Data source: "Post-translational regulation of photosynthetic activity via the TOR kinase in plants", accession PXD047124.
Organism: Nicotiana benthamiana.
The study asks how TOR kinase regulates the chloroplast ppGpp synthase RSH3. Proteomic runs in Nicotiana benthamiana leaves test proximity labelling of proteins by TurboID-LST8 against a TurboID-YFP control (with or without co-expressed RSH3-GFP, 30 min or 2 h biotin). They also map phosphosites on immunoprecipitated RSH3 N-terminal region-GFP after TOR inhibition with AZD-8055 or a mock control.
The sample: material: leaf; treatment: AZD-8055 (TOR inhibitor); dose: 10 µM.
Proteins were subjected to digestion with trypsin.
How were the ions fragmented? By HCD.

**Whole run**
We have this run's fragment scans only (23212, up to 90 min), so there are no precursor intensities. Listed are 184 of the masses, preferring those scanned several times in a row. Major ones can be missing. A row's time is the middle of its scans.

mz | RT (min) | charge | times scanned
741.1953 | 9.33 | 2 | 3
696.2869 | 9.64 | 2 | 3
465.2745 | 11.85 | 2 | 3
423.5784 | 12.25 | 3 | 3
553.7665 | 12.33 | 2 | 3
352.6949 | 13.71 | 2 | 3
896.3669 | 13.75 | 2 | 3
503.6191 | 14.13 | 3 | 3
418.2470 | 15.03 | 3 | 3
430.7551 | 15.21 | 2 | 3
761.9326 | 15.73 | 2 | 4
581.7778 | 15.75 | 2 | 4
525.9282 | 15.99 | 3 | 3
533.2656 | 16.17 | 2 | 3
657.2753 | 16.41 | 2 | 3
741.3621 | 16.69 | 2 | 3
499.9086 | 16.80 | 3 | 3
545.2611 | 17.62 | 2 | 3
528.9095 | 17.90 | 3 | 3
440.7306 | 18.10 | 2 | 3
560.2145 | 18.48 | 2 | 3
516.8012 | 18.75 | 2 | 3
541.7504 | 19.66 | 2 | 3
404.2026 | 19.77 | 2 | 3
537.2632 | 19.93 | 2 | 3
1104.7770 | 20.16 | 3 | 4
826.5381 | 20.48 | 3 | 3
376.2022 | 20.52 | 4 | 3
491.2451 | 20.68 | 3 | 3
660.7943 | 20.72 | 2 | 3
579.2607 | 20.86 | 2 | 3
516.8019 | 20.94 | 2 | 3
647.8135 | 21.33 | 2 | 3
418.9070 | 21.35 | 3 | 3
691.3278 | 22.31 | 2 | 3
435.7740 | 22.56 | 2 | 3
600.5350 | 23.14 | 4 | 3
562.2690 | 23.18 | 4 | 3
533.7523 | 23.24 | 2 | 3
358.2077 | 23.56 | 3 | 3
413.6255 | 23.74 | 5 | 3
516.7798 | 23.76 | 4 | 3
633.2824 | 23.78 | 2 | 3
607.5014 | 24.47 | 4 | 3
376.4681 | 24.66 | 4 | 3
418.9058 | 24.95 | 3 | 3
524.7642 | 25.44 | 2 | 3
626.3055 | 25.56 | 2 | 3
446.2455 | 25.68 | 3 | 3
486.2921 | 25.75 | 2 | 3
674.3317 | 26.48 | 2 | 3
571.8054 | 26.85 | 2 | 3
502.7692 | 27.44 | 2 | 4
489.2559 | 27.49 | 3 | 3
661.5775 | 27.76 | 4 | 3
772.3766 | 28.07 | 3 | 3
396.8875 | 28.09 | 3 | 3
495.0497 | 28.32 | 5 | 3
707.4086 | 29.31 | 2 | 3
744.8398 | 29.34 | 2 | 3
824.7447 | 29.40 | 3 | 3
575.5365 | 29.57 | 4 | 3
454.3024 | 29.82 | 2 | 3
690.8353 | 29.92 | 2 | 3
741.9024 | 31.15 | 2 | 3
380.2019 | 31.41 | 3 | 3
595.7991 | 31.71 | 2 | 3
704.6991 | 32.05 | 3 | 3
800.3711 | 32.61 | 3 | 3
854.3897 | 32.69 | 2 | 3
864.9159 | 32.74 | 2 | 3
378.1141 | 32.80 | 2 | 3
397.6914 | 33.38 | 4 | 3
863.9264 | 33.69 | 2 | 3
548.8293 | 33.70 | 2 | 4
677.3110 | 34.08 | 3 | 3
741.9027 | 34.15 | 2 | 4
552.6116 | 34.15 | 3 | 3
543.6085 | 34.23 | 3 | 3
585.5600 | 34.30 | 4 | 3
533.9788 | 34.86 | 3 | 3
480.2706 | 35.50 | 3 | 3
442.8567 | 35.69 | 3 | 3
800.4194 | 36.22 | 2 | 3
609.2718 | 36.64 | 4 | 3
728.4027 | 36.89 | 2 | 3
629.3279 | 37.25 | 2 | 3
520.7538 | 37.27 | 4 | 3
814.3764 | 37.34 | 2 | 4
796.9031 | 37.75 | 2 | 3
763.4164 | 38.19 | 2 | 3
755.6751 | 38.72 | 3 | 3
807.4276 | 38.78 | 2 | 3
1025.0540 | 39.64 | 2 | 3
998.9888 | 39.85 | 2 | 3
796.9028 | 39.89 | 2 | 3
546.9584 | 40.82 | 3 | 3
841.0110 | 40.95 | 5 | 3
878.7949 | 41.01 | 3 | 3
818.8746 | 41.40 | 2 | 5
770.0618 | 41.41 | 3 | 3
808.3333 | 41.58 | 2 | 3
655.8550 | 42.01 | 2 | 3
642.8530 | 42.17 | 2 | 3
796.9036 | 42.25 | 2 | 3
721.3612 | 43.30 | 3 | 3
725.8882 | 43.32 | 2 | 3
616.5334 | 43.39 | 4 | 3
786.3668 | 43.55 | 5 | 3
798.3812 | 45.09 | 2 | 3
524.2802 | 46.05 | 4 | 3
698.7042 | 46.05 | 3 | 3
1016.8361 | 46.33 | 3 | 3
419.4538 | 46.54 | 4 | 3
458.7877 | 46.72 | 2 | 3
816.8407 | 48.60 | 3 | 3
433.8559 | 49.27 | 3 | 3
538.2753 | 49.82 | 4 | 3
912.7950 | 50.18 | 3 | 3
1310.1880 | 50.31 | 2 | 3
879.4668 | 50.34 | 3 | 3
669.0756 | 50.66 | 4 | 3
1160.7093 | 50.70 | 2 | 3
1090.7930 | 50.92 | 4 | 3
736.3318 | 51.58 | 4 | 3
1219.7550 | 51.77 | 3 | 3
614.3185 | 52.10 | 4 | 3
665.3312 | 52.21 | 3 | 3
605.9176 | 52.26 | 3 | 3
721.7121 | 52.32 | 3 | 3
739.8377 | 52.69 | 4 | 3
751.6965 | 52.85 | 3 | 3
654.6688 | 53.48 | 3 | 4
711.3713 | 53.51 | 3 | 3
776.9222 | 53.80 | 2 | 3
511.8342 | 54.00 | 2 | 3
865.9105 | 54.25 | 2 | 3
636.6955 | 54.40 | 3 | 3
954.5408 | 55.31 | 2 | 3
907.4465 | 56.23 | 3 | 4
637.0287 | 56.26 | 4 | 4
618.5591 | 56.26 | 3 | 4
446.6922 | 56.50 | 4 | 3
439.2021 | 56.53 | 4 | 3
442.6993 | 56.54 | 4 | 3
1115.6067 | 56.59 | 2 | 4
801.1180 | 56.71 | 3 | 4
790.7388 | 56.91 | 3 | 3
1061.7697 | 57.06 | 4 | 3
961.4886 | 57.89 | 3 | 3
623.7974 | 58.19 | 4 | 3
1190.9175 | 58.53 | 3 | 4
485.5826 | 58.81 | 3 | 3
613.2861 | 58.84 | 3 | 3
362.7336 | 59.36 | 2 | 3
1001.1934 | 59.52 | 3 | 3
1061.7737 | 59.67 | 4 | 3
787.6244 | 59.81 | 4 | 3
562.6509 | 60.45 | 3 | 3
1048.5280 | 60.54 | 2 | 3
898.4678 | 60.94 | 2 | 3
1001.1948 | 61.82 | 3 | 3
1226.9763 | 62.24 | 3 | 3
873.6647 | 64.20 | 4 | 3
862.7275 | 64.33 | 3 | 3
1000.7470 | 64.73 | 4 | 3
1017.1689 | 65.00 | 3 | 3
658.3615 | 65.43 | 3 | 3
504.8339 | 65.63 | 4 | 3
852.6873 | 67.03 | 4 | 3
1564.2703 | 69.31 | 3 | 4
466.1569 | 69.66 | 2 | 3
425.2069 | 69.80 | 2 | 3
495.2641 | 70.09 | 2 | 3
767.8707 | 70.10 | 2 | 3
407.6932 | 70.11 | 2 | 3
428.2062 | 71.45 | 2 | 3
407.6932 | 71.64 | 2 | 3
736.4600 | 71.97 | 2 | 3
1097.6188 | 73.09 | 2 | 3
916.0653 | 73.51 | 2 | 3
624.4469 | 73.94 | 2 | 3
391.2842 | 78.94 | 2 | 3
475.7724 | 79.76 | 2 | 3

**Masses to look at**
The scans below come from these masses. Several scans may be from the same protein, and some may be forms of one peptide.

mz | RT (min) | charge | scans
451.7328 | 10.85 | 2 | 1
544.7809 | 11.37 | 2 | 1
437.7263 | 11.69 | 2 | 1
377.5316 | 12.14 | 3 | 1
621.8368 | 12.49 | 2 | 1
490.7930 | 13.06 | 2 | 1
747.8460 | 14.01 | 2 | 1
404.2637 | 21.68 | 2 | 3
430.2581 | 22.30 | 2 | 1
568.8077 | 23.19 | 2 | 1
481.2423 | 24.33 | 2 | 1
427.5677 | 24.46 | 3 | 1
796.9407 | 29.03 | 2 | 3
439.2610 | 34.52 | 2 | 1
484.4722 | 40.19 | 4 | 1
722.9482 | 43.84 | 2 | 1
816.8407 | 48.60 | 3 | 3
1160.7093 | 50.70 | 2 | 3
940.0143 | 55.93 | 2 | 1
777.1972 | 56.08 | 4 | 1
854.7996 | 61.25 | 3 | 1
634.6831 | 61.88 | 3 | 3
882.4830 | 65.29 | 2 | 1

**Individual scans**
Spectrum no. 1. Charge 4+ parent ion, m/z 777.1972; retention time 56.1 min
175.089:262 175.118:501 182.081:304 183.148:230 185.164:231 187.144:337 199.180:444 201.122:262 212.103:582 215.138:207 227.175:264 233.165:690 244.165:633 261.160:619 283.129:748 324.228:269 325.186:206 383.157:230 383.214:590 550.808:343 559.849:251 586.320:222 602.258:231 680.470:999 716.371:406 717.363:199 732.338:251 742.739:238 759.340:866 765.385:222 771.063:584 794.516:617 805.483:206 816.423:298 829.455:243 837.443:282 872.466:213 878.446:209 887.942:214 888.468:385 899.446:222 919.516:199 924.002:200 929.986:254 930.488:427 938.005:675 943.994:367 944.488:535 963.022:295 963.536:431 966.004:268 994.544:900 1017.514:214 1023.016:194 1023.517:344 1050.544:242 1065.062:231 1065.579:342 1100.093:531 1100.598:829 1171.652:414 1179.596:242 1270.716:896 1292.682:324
Matches:
  NDEELGKLLAGVTIAHGGVLPNINPILLPK (highly likely)
Matched peaks:
- 244.17: y2
- 324.23: int. PIL
- 325.19: int. LPN
- 559.85: y10^2
- 680.47: y6
- 794.52: y7
- 888.47: b18^2
- 899.45: b8
- 938.01: b19^2
- 994.54: b20^2
- 1100.09: b22^2
- 1100.60: b22^2+i

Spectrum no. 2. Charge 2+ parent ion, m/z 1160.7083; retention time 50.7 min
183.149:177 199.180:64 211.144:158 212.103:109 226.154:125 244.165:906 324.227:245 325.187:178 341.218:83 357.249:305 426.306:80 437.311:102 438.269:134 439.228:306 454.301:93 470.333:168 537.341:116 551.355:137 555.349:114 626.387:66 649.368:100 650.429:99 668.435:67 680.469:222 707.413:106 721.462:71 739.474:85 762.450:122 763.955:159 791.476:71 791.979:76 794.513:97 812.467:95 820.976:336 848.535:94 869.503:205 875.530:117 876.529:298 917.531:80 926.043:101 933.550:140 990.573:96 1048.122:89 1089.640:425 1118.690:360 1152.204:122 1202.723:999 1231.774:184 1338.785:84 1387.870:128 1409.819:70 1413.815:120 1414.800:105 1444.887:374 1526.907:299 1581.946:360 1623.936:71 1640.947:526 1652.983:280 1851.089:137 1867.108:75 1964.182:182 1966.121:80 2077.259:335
Against scan 1, the neutral mass is about 785.36 Da lighter. Recurring here: that scan's y2, y6 and y7. Moved by the same mass, divided by the ion's charge: that scan's b22^2 to 707.41 (b15^2 here).
Matches:
  LLAGVTIAHGGVLPNINPILLPK (almost certain)
Matched peaks:
- 183.15: int. LP-28
- 199.18: a2
- 211.14: int. LP
- 212.10: int. PN
- 226.15: y2-18
- 244.17: y2
- 324.23: int. PIL
- 325.19: int. LPN
- 341.22: int. LAGV
- 357.25: y3
- 426.31: a5
- 437.31: int. PILL
- 438.27: int. LPNI
- 439.23: int. PNIN
- 454.30: b5
- 470.33: y4
- 537.34: b6-18
- 555.35: b6
- 649.37: int. PNINPI
- 650.43: b7-18
- 668.44: b7
- 680.47: y6
- 707.41: b15^2
- 721.46: b8-18
- 739.47: b8
- 763.96: b16^2
- 791.48: y15^2
- 791.98: y15^2+i
- 794.51: y7
- 812.47: b17-17^2
- 820.98: b17^2
- 848.54: a9
- 869.50: b18^2
- 876.53: b9
- 917.53: b19-17^2
- 926.04: b19^2
- 933.55: b10
- 990.57: b11
- 1089.64: b12
- 1118.69: y10
- 1152.20: precursor-17^2
- 1202.72: b13
- 1231.77: y11
- 1387.87: y13
- 1413.82: b15
- 1444.89: y14
- 1526.91: b16
- 1581.95: y15
- 1640.95: b17
- 1652.98: y16
- 1851.09: b19
- 1867.11: y18
- 1964.18: b20
- 2077.26: b21

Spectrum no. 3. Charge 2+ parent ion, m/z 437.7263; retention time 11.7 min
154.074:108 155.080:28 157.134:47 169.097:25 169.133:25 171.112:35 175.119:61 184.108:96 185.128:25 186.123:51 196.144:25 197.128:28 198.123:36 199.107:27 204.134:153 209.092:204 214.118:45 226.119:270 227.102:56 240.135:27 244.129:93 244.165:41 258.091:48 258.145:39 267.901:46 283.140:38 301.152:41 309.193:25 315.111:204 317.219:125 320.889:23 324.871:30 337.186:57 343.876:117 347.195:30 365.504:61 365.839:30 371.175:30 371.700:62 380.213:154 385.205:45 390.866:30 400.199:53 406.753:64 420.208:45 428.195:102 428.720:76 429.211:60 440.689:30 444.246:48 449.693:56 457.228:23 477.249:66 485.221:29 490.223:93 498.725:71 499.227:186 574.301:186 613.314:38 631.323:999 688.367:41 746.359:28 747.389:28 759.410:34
Matches:
  DKGPC(+57.02)LGK (almost certain)
Matched peaks:
- 155.08: int. GP
- 171.11: int. LG
- 186.12: y2-18
- 204.13: y2
- 226.12: b2-18
- 227.10: b2-17
- 244.13: b2
- 258.09: int. PC(+57.02)
- 283.14: b3-18
- 301.15: b3
- 315.11: int. GPC(+57.02)
- 317.22: y3
- 371.18: int. PC(+57.02)L
- 371.70: y7-17^2
- 380.21: y7^2
- 428.20: int. GPC(+57.02)L
- 428.72: precursor-18^2
- 429.21: precursor-17^2
- 477.25: y4
- 574.30: y5
- 631.32: y6

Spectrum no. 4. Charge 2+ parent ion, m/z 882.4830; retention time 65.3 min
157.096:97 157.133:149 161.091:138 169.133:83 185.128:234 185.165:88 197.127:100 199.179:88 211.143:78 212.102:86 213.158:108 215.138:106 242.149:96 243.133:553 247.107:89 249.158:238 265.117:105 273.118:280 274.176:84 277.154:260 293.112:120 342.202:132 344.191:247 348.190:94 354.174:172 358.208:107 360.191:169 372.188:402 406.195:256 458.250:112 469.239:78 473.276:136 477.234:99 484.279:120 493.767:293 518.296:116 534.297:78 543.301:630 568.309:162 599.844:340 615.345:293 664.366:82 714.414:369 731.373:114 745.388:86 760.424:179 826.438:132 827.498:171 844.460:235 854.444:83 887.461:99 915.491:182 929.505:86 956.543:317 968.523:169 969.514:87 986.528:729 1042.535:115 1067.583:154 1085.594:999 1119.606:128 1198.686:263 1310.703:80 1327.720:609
Matches:
  VGSGAPVYLAAVLEYLAA (almost certain)
Matched peaks:
- 157.10: b2
- 161.09: y2
- 242.15: int. AAV
- 273.12: int. GSGA
- 274.18: y3
- 342.20: int. VLE
- 344.19: a5
- 348.19: int. YLA
- 354.17: b5-18
- 360.19: int. PVY
- 372.19: b5
- 406.20: int. LEY
- 469.24: b6
- 473.28: int. PVYL
- 477.23: int. EYLA
- 568.31: b7
- 615.35: int. PVYLAA
- 731.37: b8
- 760.42: y7-18
- 826.44: b9-18
- 844.46: b9
- 915.49: b10
- 968.52: b11-18
- 986.53: b11
- 1067.58: b12-18
- 1085.59: b12
- 1198.69: b13
- 1327.72: b14

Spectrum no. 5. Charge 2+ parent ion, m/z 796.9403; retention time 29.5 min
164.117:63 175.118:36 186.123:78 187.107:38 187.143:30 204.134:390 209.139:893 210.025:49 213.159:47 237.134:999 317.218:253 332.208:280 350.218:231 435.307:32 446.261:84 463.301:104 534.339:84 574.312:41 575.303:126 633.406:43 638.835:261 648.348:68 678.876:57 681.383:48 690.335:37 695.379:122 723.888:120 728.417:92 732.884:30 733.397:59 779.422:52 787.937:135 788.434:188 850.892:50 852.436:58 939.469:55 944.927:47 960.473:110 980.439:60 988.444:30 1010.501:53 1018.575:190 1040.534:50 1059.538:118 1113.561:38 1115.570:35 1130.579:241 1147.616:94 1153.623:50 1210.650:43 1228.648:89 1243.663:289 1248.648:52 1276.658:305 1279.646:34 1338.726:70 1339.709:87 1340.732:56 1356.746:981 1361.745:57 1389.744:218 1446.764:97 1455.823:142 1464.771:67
Matches:
  HVLLAVRNDEELGK (almost certain)
Matched peaks:
- 186.12: y2-18
- 187.11: y2-17
- 204.13: y2
- 209.14: a2
- 213.16: int. VL
- 237.13: b2
- 317.22: y3
- 332.21: b3-18
- 350.22: b3
- 435.31: a4
- 446.26: y4
- 463.30: b4
- 534.34: b5
- 574.31: b10^2
- 575.30: y5
- 633.41: b6
- 638.84: b11^2
- 678.88: y12^2
- 690.34: y6
- 695.38: b12^2
- 723.89: b13^2
- 728.42: y13^2
- 787.94: precursor-18^2
- 788.43: precursor-17^2
- 960.47: y8
- 1018.58: b9
- 1059.54: y9
- 1113.56: y10-17
- 1130.58: y10
- 1147.62: b10
- 1243.66: y11
- 1276.66: b11
- 1338.73: y12-18
- 1339.71: y12-17
- 1356.75: y12
- 1361.75: a12
- 1389.74: b12
- 1446.76: b13
- 1455.82: y13

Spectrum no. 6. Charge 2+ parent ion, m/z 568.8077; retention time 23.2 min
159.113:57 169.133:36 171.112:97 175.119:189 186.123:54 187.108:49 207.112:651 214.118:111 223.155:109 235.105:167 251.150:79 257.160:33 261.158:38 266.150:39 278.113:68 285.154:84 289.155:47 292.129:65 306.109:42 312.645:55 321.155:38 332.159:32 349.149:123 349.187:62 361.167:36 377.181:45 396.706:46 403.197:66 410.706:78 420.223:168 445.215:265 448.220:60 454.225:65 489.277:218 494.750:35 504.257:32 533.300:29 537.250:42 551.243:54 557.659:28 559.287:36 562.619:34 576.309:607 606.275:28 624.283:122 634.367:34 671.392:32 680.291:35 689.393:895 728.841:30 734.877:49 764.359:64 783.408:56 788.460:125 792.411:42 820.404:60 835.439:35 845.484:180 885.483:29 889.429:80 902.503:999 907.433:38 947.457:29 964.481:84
Matches:
  AYGGVLSGSAVR (almost certain)
Matched peaks:
- 171.11: int. AV
- 175.12: y1
- 207.11: a2
- 214.12: int. GGV
- 235.11: b2
- 257.16: y2-17
- 278.11: int. YGG
- 292.13: b3
- 321.16: a4
- 349.15: b4
- 377.18: int. YGGV
- 420.22: a5
- 448.22: b5
- 489.28: y5
- 559.29: y6-17
- 576.31: y6
- 689.39: y7
- 788.46: y8
- 845.48: y9
- 885.48: y10-17
- 902.50: y10

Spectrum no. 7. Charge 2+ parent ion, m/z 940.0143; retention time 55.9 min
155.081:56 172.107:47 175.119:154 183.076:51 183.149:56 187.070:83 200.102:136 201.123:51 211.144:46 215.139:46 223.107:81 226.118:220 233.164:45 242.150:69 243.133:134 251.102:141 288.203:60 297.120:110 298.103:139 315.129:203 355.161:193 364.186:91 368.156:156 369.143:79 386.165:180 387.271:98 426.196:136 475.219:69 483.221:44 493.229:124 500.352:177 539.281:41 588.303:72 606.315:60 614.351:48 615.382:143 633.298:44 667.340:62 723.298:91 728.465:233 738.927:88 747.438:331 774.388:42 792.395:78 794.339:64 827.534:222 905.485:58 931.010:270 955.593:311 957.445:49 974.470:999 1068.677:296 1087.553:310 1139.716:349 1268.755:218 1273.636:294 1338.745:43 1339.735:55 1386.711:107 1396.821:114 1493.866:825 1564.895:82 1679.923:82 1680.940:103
Matches:
  QADAPQEALQVLDIVLR (almost certain)
Matched peaks:
- 172.11: a2
- 175.12: y1
- 183.08: b2-17
- 187.07: int. AD
- 200.10: b2
- 226.12: int. PQ
- 242.15: int. LQ
- 288.20: y2
- 297.12: b3-18
- 298.10: b3-17
- 315.13: b3
- 355.16: int. PQE
- 368.16: b4-18
- 369.14: b4-17
- 386.17: b4
- 387.27: y3
- 426.20: int. APQE
- 483.22: b5
- 500.35: y4
- 539.28: int. PQEAL
- 615.38: y5
- 667.34: int. PQEALQ
- 723.30: b7-17
- 728.47: y6
- 738.93: y13-17^2
- 747.44: y13^2
- 827.53: y7
- 931.01: precursor-18^2
- 955.59: y8
- 1068.68: y9
- 1139.72: y10
- 1268.76: y11
- 1396.82: y12
- 1493.87: y13
- 1564.90: y14
- 1679.92: y15
- 1680.94: y15+i

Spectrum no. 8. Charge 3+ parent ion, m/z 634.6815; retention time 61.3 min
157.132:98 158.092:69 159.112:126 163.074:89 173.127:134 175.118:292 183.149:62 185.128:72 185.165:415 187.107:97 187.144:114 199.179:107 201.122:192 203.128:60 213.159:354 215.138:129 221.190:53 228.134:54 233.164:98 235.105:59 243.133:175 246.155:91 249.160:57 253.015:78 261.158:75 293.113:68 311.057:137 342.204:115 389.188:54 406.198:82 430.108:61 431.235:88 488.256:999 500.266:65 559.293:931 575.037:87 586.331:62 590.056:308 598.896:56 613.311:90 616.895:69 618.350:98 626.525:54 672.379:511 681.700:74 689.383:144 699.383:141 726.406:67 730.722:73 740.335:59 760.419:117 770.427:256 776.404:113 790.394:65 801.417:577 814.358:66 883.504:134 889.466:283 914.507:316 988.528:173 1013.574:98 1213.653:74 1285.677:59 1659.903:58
Matches:
  VLEYLAAEVLELAGNAAR (almost certain)
Matched peaks:
- 157.13: int. LA-28
- 158.09: y1-17
- 175.12: y1
- 185.13: int. LA
- 185.17: a2
- 213.16: b2
- 215.14: int. LE-28
- 243.13: int. LE
- 246.16: y2
- 293.11: int. EY
- 342.20: b3
- 406.20: int. LEY
- 431.24: y4
- 488.26: y5
- 559.29: y6
- 618.35: b5
- 672.38: y7
- 689.38: b6
- 699.38: y14^2
- 760.42: b7
- 801.42: y8
- 889.47: b8
- 914.51: y9
- 988.53: b9
- 1013.57: y10
- 1213.65: y12

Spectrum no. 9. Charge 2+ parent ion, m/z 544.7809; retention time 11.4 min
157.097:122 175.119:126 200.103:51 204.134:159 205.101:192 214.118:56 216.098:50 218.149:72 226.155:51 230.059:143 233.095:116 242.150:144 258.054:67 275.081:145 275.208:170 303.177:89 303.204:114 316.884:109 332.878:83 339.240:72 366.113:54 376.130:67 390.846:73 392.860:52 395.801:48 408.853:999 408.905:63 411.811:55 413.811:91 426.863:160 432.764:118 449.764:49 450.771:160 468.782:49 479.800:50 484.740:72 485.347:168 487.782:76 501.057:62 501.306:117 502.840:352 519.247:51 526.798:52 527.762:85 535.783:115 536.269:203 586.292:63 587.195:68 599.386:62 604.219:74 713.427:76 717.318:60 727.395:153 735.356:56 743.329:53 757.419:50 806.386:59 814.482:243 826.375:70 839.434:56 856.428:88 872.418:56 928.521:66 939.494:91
Matches:
  C(+57.02)NTNNPIKK (almost certain)
Matched peaks:
- 258.05: b2-17
- 275.08: b2
- 275.21: y2
- 339.24: int. PIK
- 376.13: b3
- 485.35: y4
- 535.78: precursor-18^2
- 536.27: precursor-17^2
- 587.20: b5-17
- 599.39: y5
- 604.22: b5
- 713.43: y6
- 814.48: y7
- 928.52: y8

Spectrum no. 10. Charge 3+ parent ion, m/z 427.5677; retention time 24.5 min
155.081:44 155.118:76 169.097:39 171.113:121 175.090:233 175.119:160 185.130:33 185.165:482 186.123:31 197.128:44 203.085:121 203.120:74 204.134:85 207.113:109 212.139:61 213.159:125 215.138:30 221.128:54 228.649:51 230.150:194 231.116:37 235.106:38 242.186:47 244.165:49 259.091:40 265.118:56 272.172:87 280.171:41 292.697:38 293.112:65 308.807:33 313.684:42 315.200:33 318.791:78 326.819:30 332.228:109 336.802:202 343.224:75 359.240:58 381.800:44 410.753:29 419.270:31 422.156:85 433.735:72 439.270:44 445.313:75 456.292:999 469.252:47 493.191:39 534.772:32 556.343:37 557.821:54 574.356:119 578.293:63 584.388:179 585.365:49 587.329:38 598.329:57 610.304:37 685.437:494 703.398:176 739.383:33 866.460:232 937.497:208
Matches:
  LMVAYEELKGK (highly likely)
  LVMAYEELKGK (less likely)
These differ by one swap of neighbours.
Matched peaks, taking the likeliest candidate:
- 186.12: y2-18
- 204.13: y2
- 315.20: y3-17
- 332.23: y3
- 433.74: y7^2
- 445.31: y4
- 469.25: y8^2
- 556.34: y5-18
- 574.36: y5
- 703.40: y6
- 866.46: y7
- 937.50: y8

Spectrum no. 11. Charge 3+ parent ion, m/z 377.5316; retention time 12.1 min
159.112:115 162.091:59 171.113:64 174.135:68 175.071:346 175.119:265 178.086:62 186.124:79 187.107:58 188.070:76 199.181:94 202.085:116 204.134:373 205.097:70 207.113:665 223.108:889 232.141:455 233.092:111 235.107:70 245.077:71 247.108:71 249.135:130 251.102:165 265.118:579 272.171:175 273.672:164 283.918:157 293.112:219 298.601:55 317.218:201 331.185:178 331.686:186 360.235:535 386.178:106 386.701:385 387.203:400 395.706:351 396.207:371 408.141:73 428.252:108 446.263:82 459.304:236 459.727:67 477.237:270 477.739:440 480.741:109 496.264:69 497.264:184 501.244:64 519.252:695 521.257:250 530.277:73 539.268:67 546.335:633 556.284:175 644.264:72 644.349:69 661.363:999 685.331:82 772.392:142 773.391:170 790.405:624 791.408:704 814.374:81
Relative to scan 5, this peptide measures about 462.29 Da lighter. Shared peaks include scan 5's y2, y3 and y4. Shifted by that mass: that scan's b6 to 171.11 (b2 here), b9 to 556.28 (b5 here), b10 to 685.33 (b6 here), b11 to 814.37 (b7 here).
Matches:
  AVRNDEELGK (more likely than not)
Matched peaks:
- 159.11: y3^2
- 171.11: b2
- 186.12: y2-18
- 187.11: y2-17
- 204.13: y2
- 317.22: y3
- 428.25: y4-18
- 446.26: y4
- 480.74: y8^2
- 530.28: y9^2
- 556.28: b5
- 685.33: b6
- 814.37: b7

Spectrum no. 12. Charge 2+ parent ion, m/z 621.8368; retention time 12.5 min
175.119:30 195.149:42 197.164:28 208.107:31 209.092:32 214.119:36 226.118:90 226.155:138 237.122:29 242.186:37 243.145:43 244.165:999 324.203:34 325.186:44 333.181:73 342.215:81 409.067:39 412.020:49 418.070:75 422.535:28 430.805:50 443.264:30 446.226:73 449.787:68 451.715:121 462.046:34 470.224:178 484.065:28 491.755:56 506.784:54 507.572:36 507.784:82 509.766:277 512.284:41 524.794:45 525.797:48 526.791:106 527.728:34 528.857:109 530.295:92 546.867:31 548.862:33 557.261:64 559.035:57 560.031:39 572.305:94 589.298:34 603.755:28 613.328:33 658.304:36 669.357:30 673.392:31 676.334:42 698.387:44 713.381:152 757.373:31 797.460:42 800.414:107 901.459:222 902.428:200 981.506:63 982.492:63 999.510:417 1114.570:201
Matches:
  KNVTSPAVSDPK (almost certain)
Matched peaks:
- 214.12: int. NV
- 226.12: b2-17
- 226.16: y2-18
- 243.15: b2
- 244.17: y2
- 324.20: b3-18
- 325.19: b3-17
- 342.22: b3
- 443.26: b4
- 446.23: y4
- 470.22: int. PAVSD
- 491.76: b10-17^2
- 512.28: b5-18
- 530.30: b5
- 613.33: precursor-17^2
- 698.39: b7
- 713.38: y7
- 797.46: b8
- 800.41: y8
- 901.46: y9
- 981.51: b10-18
- 982.49: b10-17
- 999.51: b10
- 1114.57: y11

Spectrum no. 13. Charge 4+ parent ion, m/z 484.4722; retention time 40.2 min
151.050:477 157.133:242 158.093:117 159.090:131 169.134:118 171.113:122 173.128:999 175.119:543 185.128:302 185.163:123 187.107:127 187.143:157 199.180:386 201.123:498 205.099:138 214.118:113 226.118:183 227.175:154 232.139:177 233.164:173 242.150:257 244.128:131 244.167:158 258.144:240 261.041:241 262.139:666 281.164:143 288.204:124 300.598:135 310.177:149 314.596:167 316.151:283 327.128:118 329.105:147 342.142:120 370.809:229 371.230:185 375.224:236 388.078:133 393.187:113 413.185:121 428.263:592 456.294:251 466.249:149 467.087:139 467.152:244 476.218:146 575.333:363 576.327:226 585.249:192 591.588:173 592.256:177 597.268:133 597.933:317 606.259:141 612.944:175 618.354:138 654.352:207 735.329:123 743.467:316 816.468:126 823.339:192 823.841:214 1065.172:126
Matches: no reliable match

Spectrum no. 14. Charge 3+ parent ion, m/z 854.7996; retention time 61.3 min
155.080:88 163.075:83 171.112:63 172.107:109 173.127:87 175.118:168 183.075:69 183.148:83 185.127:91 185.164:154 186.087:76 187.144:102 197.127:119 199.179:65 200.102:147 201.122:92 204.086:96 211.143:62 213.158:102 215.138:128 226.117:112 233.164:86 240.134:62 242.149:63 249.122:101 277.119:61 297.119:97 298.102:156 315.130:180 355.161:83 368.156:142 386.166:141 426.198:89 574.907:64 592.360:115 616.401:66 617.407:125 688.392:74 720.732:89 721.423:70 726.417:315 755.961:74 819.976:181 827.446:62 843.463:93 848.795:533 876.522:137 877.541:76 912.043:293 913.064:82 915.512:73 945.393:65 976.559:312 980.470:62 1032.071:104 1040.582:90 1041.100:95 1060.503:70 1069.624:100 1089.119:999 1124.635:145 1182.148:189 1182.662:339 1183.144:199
Relative to scan 7, the neutral mass is about 683.36 Da heavier. Recurring here: scan 7's b2, b3, b4 and y1. Moved by the same mass, divided by the ion's charge: scan 7's y13^2 to 1089.12 (y19^2 here).
Matches:
  QADAPQEALQVLDIVLRELPTSR (almost certain)
Matched peaks:
- 172.11: a2
- 175.12: y1
- 183.08: b2-17
- 183.15: int. LP-28
- 185.13: int. AL
- 185.16: int. VL-28
- 200.10: b2
- 211.14: int. LP
- 213.16: int. VL
- 226.12: int. PQ
- 242.15: int. LQ
- 297.12: b3-18
- 298.10: b3-17
- 315.13: b3
- 355.16: int. PQE
- 368.16: b4-18
- 386.17: b4
- 426.20: int. APQE
- 592.36: y10^2
- 819.98: y14^2
- 848.80: precursor-18^3
- 876.52: y15^2
- 912.04: y16^2
- 976.56: y17^2
- 1032.07: y18-17^2
- 1040.58: y18^2
- 1089.12: y19^2
- 1124.64: y20^2
- 1182.15: y21^2

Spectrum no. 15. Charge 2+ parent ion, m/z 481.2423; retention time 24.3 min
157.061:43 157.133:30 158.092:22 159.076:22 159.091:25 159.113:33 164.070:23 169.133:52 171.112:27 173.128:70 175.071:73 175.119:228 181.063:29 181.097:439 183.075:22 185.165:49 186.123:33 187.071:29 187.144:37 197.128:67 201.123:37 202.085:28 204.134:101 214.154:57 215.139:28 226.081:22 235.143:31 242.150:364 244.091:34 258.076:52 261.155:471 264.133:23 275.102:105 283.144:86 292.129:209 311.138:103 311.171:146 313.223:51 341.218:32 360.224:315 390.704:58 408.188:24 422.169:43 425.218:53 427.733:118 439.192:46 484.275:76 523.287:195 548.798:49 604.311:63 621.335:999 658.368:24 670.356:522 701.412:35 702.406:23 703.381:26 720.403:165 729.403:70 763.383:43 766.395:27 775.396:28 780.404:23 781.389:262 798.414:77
Matches:
  YQFYVGGK (almost certain)
Matched peaks:
- 186.12: y2-18
- 204.13: y2
- 261.16: y3
- 264.13: a2
- 275.10: b2-17
- 292.13: b2
- 360.22: y4
- 422.17: b3-17
- 523.29: y5
- 670.36: y6
- 781.39: y7-17
- 798.41: y7

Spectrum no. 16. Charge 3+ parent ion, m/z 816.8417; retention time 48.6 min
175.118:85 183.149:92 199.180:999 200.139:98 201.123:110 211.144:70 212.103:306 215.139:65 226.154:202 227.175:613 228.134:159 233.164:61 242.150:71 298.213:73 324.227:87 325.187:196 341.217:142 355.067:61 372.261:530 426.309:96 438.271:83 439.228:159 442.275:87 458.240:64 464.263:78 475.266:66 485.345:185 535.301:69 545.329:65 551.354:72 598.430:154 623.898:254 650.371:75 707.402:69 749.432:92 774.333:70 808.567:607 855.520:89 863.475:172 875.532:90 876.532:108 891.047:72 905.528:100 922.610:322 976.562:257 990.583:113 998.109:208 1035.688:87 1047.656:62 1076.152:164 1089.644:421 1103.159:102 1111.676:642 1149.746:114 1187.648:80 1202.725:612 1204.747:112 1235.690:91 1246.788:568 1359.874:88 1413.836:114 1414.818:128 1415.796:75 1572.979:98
Compared with scan 2, the neutral mass is about 128.10 Da heavier. Recurring here: scan 2's b9, b11, b12, b13 and b15. Shifted by that mass: that scan's y2 to 372.26 (y3 here), y3 to 485.35 (y4 here), y4 to 598.43 (y5 here), y6 to 808.57 (y7 here), y7 to 922.61 (y8 here).
Matches:
  LLAGVTIAHGGVLPNINPILLPKK (almost certain)
Matched peaks:
- 183.15: int. LP-28
- 199.18: a2
- 200.14: int. NI-28
- 201.12: int. VT
- 211.14: int. LP
- 212.10: int. PN
- 215.14: int. TI
- 226.15: int. PK
- 227.18: b2
- 228.13: int. NI
- 242.15: int. LAG
- 298.21: b3
- 324.23: int. PIL
- 325.19: int. LPN
- 341.22: int. LAGV
- 372.26: y3
- 438.27: int. LPNI
- 439.23: int. PNIN
- 485.35: y4
- 545.33: b12^2
- 598.43: y5
- 623.90: y11^2
- 808.57: y7
- 855.52: y16^2
- 876.53: b9
- 891.05: y17^2
- 922.61: y8
- 990.58: b11
- 998.11: y19^2
- 1035.69: y9
- 1047.66: y20^2
- 1076.15: y21^2
- 1089.64: b12
- 1103.16: y22-17^2
- 1111.68: y22^2
- 1149.75: y10
- 1202.73: b13
- 1246.79: y11
- 1359.87: y12
- 1413.84: b15
- 1572.98: y15

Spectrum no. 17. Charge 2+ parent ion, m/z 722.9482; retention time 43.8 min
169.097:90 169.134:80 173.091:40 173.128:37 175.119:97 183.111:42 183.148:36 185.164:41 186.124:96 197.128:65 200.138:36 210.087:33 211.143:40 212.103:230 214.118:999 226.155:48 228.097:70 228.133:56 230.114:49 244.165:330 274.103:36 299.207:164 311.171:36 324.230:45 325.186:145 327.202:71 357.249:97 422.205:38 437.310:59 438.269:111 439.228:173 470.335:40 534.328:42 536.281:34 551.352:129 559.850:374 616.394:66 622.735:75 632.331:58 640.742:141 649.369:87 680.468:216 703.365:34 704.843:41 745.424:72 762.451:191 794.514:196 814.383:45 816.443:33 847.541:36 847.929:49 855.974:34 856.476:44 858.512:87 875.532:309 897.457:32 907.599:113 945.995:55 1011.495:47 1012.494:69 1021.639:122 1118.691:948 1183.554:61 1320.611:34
Against scan 2, the neutral mass is about 875.52 Da lighter. Recurring here: scan 2's y2, y3, y4, y6, y7 and y10. Moved by the same mass: scan 2's b12 to 214.12 (b3 here), b13 to 327.20 (b4 here).
Matches:
  GGVLPNINPILLPK (almost certain)
Matched peaks:
- 183.15: int. LP-28
- 186.12: a3
- 200.14: int. NI-28
- 211.14: int. LP
- 212.10: int. PN
- 214.12: b3
- 226.16: y2-18
- 228.13: int. NI
- 244.17: y2
- 299.21: a4
- 324.23: int. PIL
- 325.19: int. LPN
- 327.20: b4
- 357.25: y3
- 437.31: int. PILL
- 438.27: int. LPNI
- 439.23: int. PNIN
- 470.34: y4
- 536.28: int. PNINP
- 559.85: y10^2
- 616.39: y11^2
- 649.37: int. PNINPI
- 680.47: y6
- 794.51: y7
- 907.60: y8
- 1021.64: y9
- 1118.69: y10

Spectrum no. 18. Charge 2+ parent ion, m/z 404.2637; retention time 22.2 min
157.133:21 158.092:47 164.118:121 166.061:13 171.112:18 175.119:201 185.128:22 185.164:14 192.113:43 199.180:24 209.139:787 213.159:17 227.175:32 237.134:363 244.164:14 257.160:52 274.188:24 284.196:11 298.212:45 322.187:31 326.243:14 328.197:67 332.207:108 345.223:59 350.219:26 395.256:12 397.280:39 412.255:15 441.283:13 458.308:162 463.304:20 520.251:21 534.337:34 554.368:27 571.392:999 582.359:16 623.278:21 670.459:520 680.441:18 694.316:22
Relative to scan 5, the neutral mass is about 785.35 Da lighter. Recurring here: that scan's b2, b3, b4 and b5. Shifted by that mass: scan 5's y8 to 175.12 (y1 here), y9 to 274.19 (y2 here), y10 to 345.22 (y3 here), y11 to 458.31 (y4 here), y12 to 571.39 (y5 here).
Matches:
  HVLLAVR (almost certain)
Matched peaks:
- 157.13: int. LA-28
- 158.09: y1-17
- 171.11: int. AV
- 175.12: y1
- 185.13: int. LA
- 185.16: int. VL-28
- 199.18: int. LL-28
- 209.14: a2
- 213.16: int. VL
- 227.18: int. LL
- 237.13: b2
- 257.16: y2-17
- 274.19: y2
- 284.20: int. LAV
- 298.21: int. LLA
- 326.24: int. VLL
- 328.20: y3-17
- 332.21: b3-18
- 345.22: y3
- 350.22: b3
- 395.26: precursor-18^2
- 397.28: int. VLLA
- 441.28: y4-17
- 458.31: y4
- 463.30: b4
- 534.34: b5
- 554.37: y5-17
- 571.39: y5
- 670.46: y6

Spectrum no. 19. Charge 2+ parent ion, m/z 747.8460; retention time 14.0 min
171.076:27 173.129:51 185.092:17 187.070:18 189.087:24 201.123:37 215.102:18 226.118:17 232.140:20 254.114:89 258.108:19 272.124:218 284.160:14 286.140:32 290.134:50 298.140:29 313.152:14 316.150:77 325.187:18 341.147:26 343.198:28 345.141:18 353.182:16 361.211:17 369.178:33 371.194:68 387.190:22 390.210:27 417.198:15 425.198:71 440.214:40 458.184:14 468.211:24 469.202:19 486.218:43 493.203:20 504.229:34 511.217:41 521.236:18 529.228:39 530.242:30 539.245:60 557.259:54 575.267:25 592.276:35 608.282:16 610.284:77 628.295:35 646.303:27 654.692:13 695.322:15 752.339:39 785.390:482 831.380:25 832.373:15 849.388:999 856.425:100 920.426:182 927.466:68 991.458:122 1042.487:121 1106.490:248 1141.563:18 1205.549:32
Matches:
  STTVDAAPGSAM(+15.99)GTGR (almost certain)
Matched peaks:
- 171.08: b2-18
- 173.13: int. TV-28
- 187.07: int. DA
- 189.09: b2
- 201.12: int. TV
- 215.10: int. VD
- 226.12: int. APG
- 232.14: y2
- 258.11: int. DAA
- 272.12: b3-18
- 286.14: int. VDA
- 290.13: b3
- 298.14: int. TVD-18
- 313.15: int. APGS
- 316.15: int. TVD
- 371.19: b4-18
- 387.19: int. TVDA
- 390.21: y4
- 417.20: int. TTVD
- 425.20: y9^2
- 486.22: b5-18
- 504.23: b5
- 557.26: b6-18
- 575.27: b6
- 608.28: y6
- 628.30: b7-18
- 646.30: b7
- 752.34: y8
- 785.39: y9-64
- 831.38: y9-18
- 849.39: y9
- 856.43: y10-64
- 920.43: y10
- 927.47: y11-64
- 991.46: y11
- 1042.49: y12-64
- 1106.49: y12
- 1141.56: y13-64
- 1205.55: y13

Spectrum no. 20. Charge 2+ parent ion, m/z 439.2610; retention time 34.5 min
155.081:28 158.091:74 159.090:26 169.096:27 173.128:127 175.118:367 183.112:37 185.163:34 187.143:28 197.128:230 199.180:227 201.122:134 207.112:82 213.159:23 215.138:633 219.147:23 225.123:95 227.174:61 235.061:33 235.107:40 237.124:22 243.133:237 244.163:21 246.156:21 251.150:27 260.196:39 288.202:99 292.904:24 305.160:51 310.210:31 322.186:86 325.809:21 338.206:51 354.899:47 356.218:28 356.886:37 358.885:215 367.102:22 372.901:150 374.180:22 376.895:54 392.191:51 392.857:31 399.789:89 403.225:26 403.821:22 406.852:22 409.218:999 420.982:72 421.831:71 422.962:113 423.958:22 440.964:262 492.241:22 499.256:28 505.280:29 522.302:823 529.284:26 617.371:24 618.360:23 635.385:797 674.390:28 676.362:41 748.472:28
Matches:
  ELLISFR (almost certain)
Matched peaks:
- 158.09: y1-17
- 173.13: int. IS-28
- 175.12: y1
- 183.11: int. IS-18
- 199.18: int. LL-28
- 201.12: int. IS
- 207.11: int. SF-28
- 215.14: a2
- 225.12: b2-18
- 227.17: int. LL
- 235.11: int. SF
- 243.13: b2
- 305.16: y2-17
- 322.19: y2
- 338.21: b3-18
- 356.22: b3
- 392.19: y3-17
- 409.22: y3
- 505.28: y4-17
- 522.30: y4
- 617.37: y5-18
- 618.36: y5-17
- 635.39: y5
- 748.47: y6

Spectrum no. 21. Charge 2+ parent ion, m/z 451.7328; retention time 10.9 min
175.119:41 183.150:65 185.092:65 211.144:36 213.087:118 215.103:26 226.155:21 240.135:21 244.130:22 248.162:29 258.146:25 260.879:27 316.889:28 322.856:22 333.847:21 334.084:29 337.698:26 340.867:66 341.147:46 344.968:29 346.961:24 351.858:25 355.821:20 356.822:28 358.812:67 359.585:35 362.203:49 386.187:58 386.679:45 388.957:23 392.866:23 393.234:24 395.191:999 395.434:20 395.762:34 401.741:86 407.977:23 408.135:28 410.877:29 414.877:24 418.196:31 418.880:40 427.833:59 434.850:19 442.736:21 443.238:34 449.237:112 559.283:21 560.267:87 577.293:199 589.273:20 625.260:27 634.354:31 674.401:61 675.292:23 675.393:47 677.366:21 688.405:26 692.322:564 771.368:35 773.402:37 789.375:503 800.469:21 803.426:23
Matches:
  LPDQSGGTK (almost certain)
Matched peaks:
- 183.15: a2
- 185.09: int. PD-28
- 211.14: b2
- 213.09: int. PD
- 248.16: y2
- 341.15: int. PDQ
- 362.20: y4
- 386.19: y8-18^2
- 386.68: y8-17^2
- 395.19: y8^2
- 449.24: y5
- 559.28: y6-18
- 560.27: y6-17
- 577.29: y6
- 675.29: y7-17
- 692.32: y7
- 771.37: y8-18
- 789.38: y8

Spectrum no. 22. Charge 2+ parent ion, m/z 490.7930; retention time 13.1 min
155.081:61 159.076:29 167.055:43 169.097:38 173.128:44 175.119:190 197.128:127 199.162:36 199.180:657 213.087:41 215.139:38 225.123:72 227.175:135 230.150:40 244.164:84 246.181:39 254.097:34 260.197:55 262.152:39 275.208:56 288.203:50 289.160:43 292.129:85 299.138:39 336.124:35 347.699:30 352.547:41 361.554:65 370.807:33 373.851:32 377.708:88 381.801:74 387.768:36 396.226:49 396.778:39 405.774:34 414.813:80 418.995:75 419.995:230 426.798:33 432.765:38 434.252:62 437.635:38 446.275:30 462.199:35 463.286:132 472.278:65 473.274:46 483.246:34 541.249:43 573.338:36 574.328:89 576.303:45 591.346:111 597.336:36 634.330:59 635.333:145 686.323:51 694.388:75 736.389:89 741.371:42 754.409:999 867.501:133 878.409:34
Matches:
  LIYQSTKK (highly likely)
Matched peaks:
- 199.18: a2
- 227.18: b2
- 230.15: int. TK
- 275.21: y2
- 292.13: int. YQ
- 377.71: y6^2
- 434.25: y7^2
- 463.29: y4
- 573.34: y5-18
- 591.35: y5
- 754.41: y6
- 867.50: y7

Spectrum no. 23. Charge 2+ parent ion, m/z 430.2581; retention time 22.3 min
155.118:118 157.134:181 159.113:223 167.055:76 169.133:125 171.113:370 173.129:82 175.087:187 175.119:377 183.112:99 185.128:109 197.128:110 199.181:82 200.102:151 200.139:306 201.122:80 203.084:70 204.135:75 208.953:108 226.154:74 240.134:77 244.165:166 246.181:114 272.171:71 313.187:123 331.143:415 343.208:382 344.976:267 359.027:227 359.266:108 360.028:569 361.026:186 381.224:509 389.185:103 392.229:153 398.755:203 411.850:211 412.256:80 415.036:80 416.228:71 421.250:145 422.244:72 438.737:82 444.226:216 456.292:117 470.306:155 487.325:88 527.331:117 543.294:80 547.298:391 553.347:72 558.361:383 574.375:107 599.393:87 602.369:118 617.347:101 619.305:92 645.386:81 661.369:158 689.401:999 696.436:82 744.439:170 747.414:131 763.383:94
Matches:
  AVMAQLVK (more likely than not)
Matched peaks:
- 171.11: b2
- 244.17: y4^2
- 246.18: y2
- 313.19: int. AQL
- 331.14: int. MAQ
- 359.27: y3
- 412.26: int. AQLV
- 421.25: precursor-18^2
- 444.23: int. MAQL
- 487.33: y4
- 558.36: y5
- 689.40: y6

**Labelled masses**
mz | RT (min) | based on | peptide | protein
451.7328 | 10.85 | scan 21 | LPDQSGGTK | SH3 domain-containing protein C23A1.17-like (A0A1U7VVU1)
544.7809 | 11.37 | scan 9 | C(+57.02)NTNNPIKK | Early nodulin-like protein 1 (A0A1U7VVR3)
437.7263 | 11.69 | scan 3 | DKGPC(+57.02)LGK | Uncharacterized protein LOC104226034 (A0A1U7WG33)
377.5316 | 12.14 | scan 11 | AVRNDEELGK (uncertain) | Histone H2A (A0A1U7VWI1), if the peptide is right
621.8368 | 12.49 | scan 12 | KNVTSPAVSDPK | SH3 domain-containing protein C23A1.17-like (A0A1U7VVU1)
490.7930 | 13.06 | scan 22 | LIYQSTKK | RPL34
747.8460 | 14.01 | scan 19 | STTVDAAPGSAM(+15.99)GTGR | SH3 domain-containing protein C23A1.17-like (A0A1U7VVU1)
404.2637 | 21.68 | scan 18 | HVLLAVR | Histone H2A (A0A1U7VWI1)
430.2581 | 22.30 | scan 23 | AVMAQLVK (uncertain) | Protein argonaute 1-like (A0A1U7W6I0), if the peptide is right
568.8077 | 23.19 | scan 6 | AYGGVLSGSAVR | RPL34
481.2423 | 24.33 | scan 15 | YQFYVGGK | Early nodulin-like protein 1 (A0A1U7VVR3)
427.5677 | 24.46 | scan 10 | LMVAYEELKGK | SH3 domain-containing protein C23A1.17-like (A0A1U7VVU1)
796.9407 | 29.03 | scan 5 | HVLLAVRNDEELGK | Histone H2A (A0A1U7VWI1)
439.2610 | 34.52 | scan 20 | ELLISFR | a variant or close relative of Protein argonaute 1-like (A0A1U7W6I0)
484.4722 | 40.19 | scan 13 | not assigned | -
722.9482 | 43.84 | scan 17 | GGVLPNINPILLPK | Histone H2A (A0A1U7VWI1)
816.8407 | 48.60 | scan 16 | LLAGVTIAHGGVLPNINPILLPKK | Histone H2A (A0A1U7VWI1)
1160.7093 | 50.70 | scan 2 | LLAGVTIAHGGVLPNINPILLPK | Histone H2A (A0A1U7VWI1)
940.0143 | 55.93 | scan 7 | QADAPQEALQVLDIVLR | Protein argonaute 1-like (A0A1U7W6I0)
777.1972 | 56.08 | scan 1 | NDEELGKLLAGVTIAHGGVLPNINPILLPK | Histone H2A (A0A1U7VWI1)
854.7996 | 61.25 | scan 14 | QADAPQEALQVLDIVLRELPTSR | Protein argonaute 1-like (A0A1U7W6I0)
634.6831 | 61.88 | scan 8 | VLEYLAAEVLELAGNAAR | Histone H2A (A0A1U7VWI1)
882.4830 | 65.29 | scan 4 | VGSGAPVYLAAVLEYLAA | Histone H2A (A0A1U7VWI1)

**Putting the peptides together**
- Scans 1, 2, 4, 5, 8, 16, 17 and 18: 8 peptides of Histone H2A (LOC104218071, A0A1U7VWI1, Nicotiana sylvestris). These scans cover residues 52-80 and 91-128 of its 150 residues. Scan 11 may belong here too.
- Scans 6 and 22: 2 peptides of Large ribosomal subunit protein eL34 (RPL34, P41098, Nicotiana tabacum). These scans cover residues 30-37 and 77-88 of its 120 residues.
- Scans 7, 14 and 20: 3 peptides of Protein argonaute 1-like (LOC104220986, A0A1U7W6I0, Nicotiana sylvestris) or of its close relatives. Scan 23 may belong here too.
- Scans 9 and 15: 2 peptides of Early nodulin-like protein 1 (LOC104217863, A0A1U7VVR3, Nicotiana sylvestris). These scans cover residues 22-29 and 77-85 of its 336 residues.
- Scans 10, 12, 19 and 21: 4 peptides of SH3 domain-containing protein C23A1.17-like (LOC104220000, A0A1U7VVU1, Nicotiana sylvestris). These scans cover residues 303-311, 320-335 and 478-500 of its 548 residues.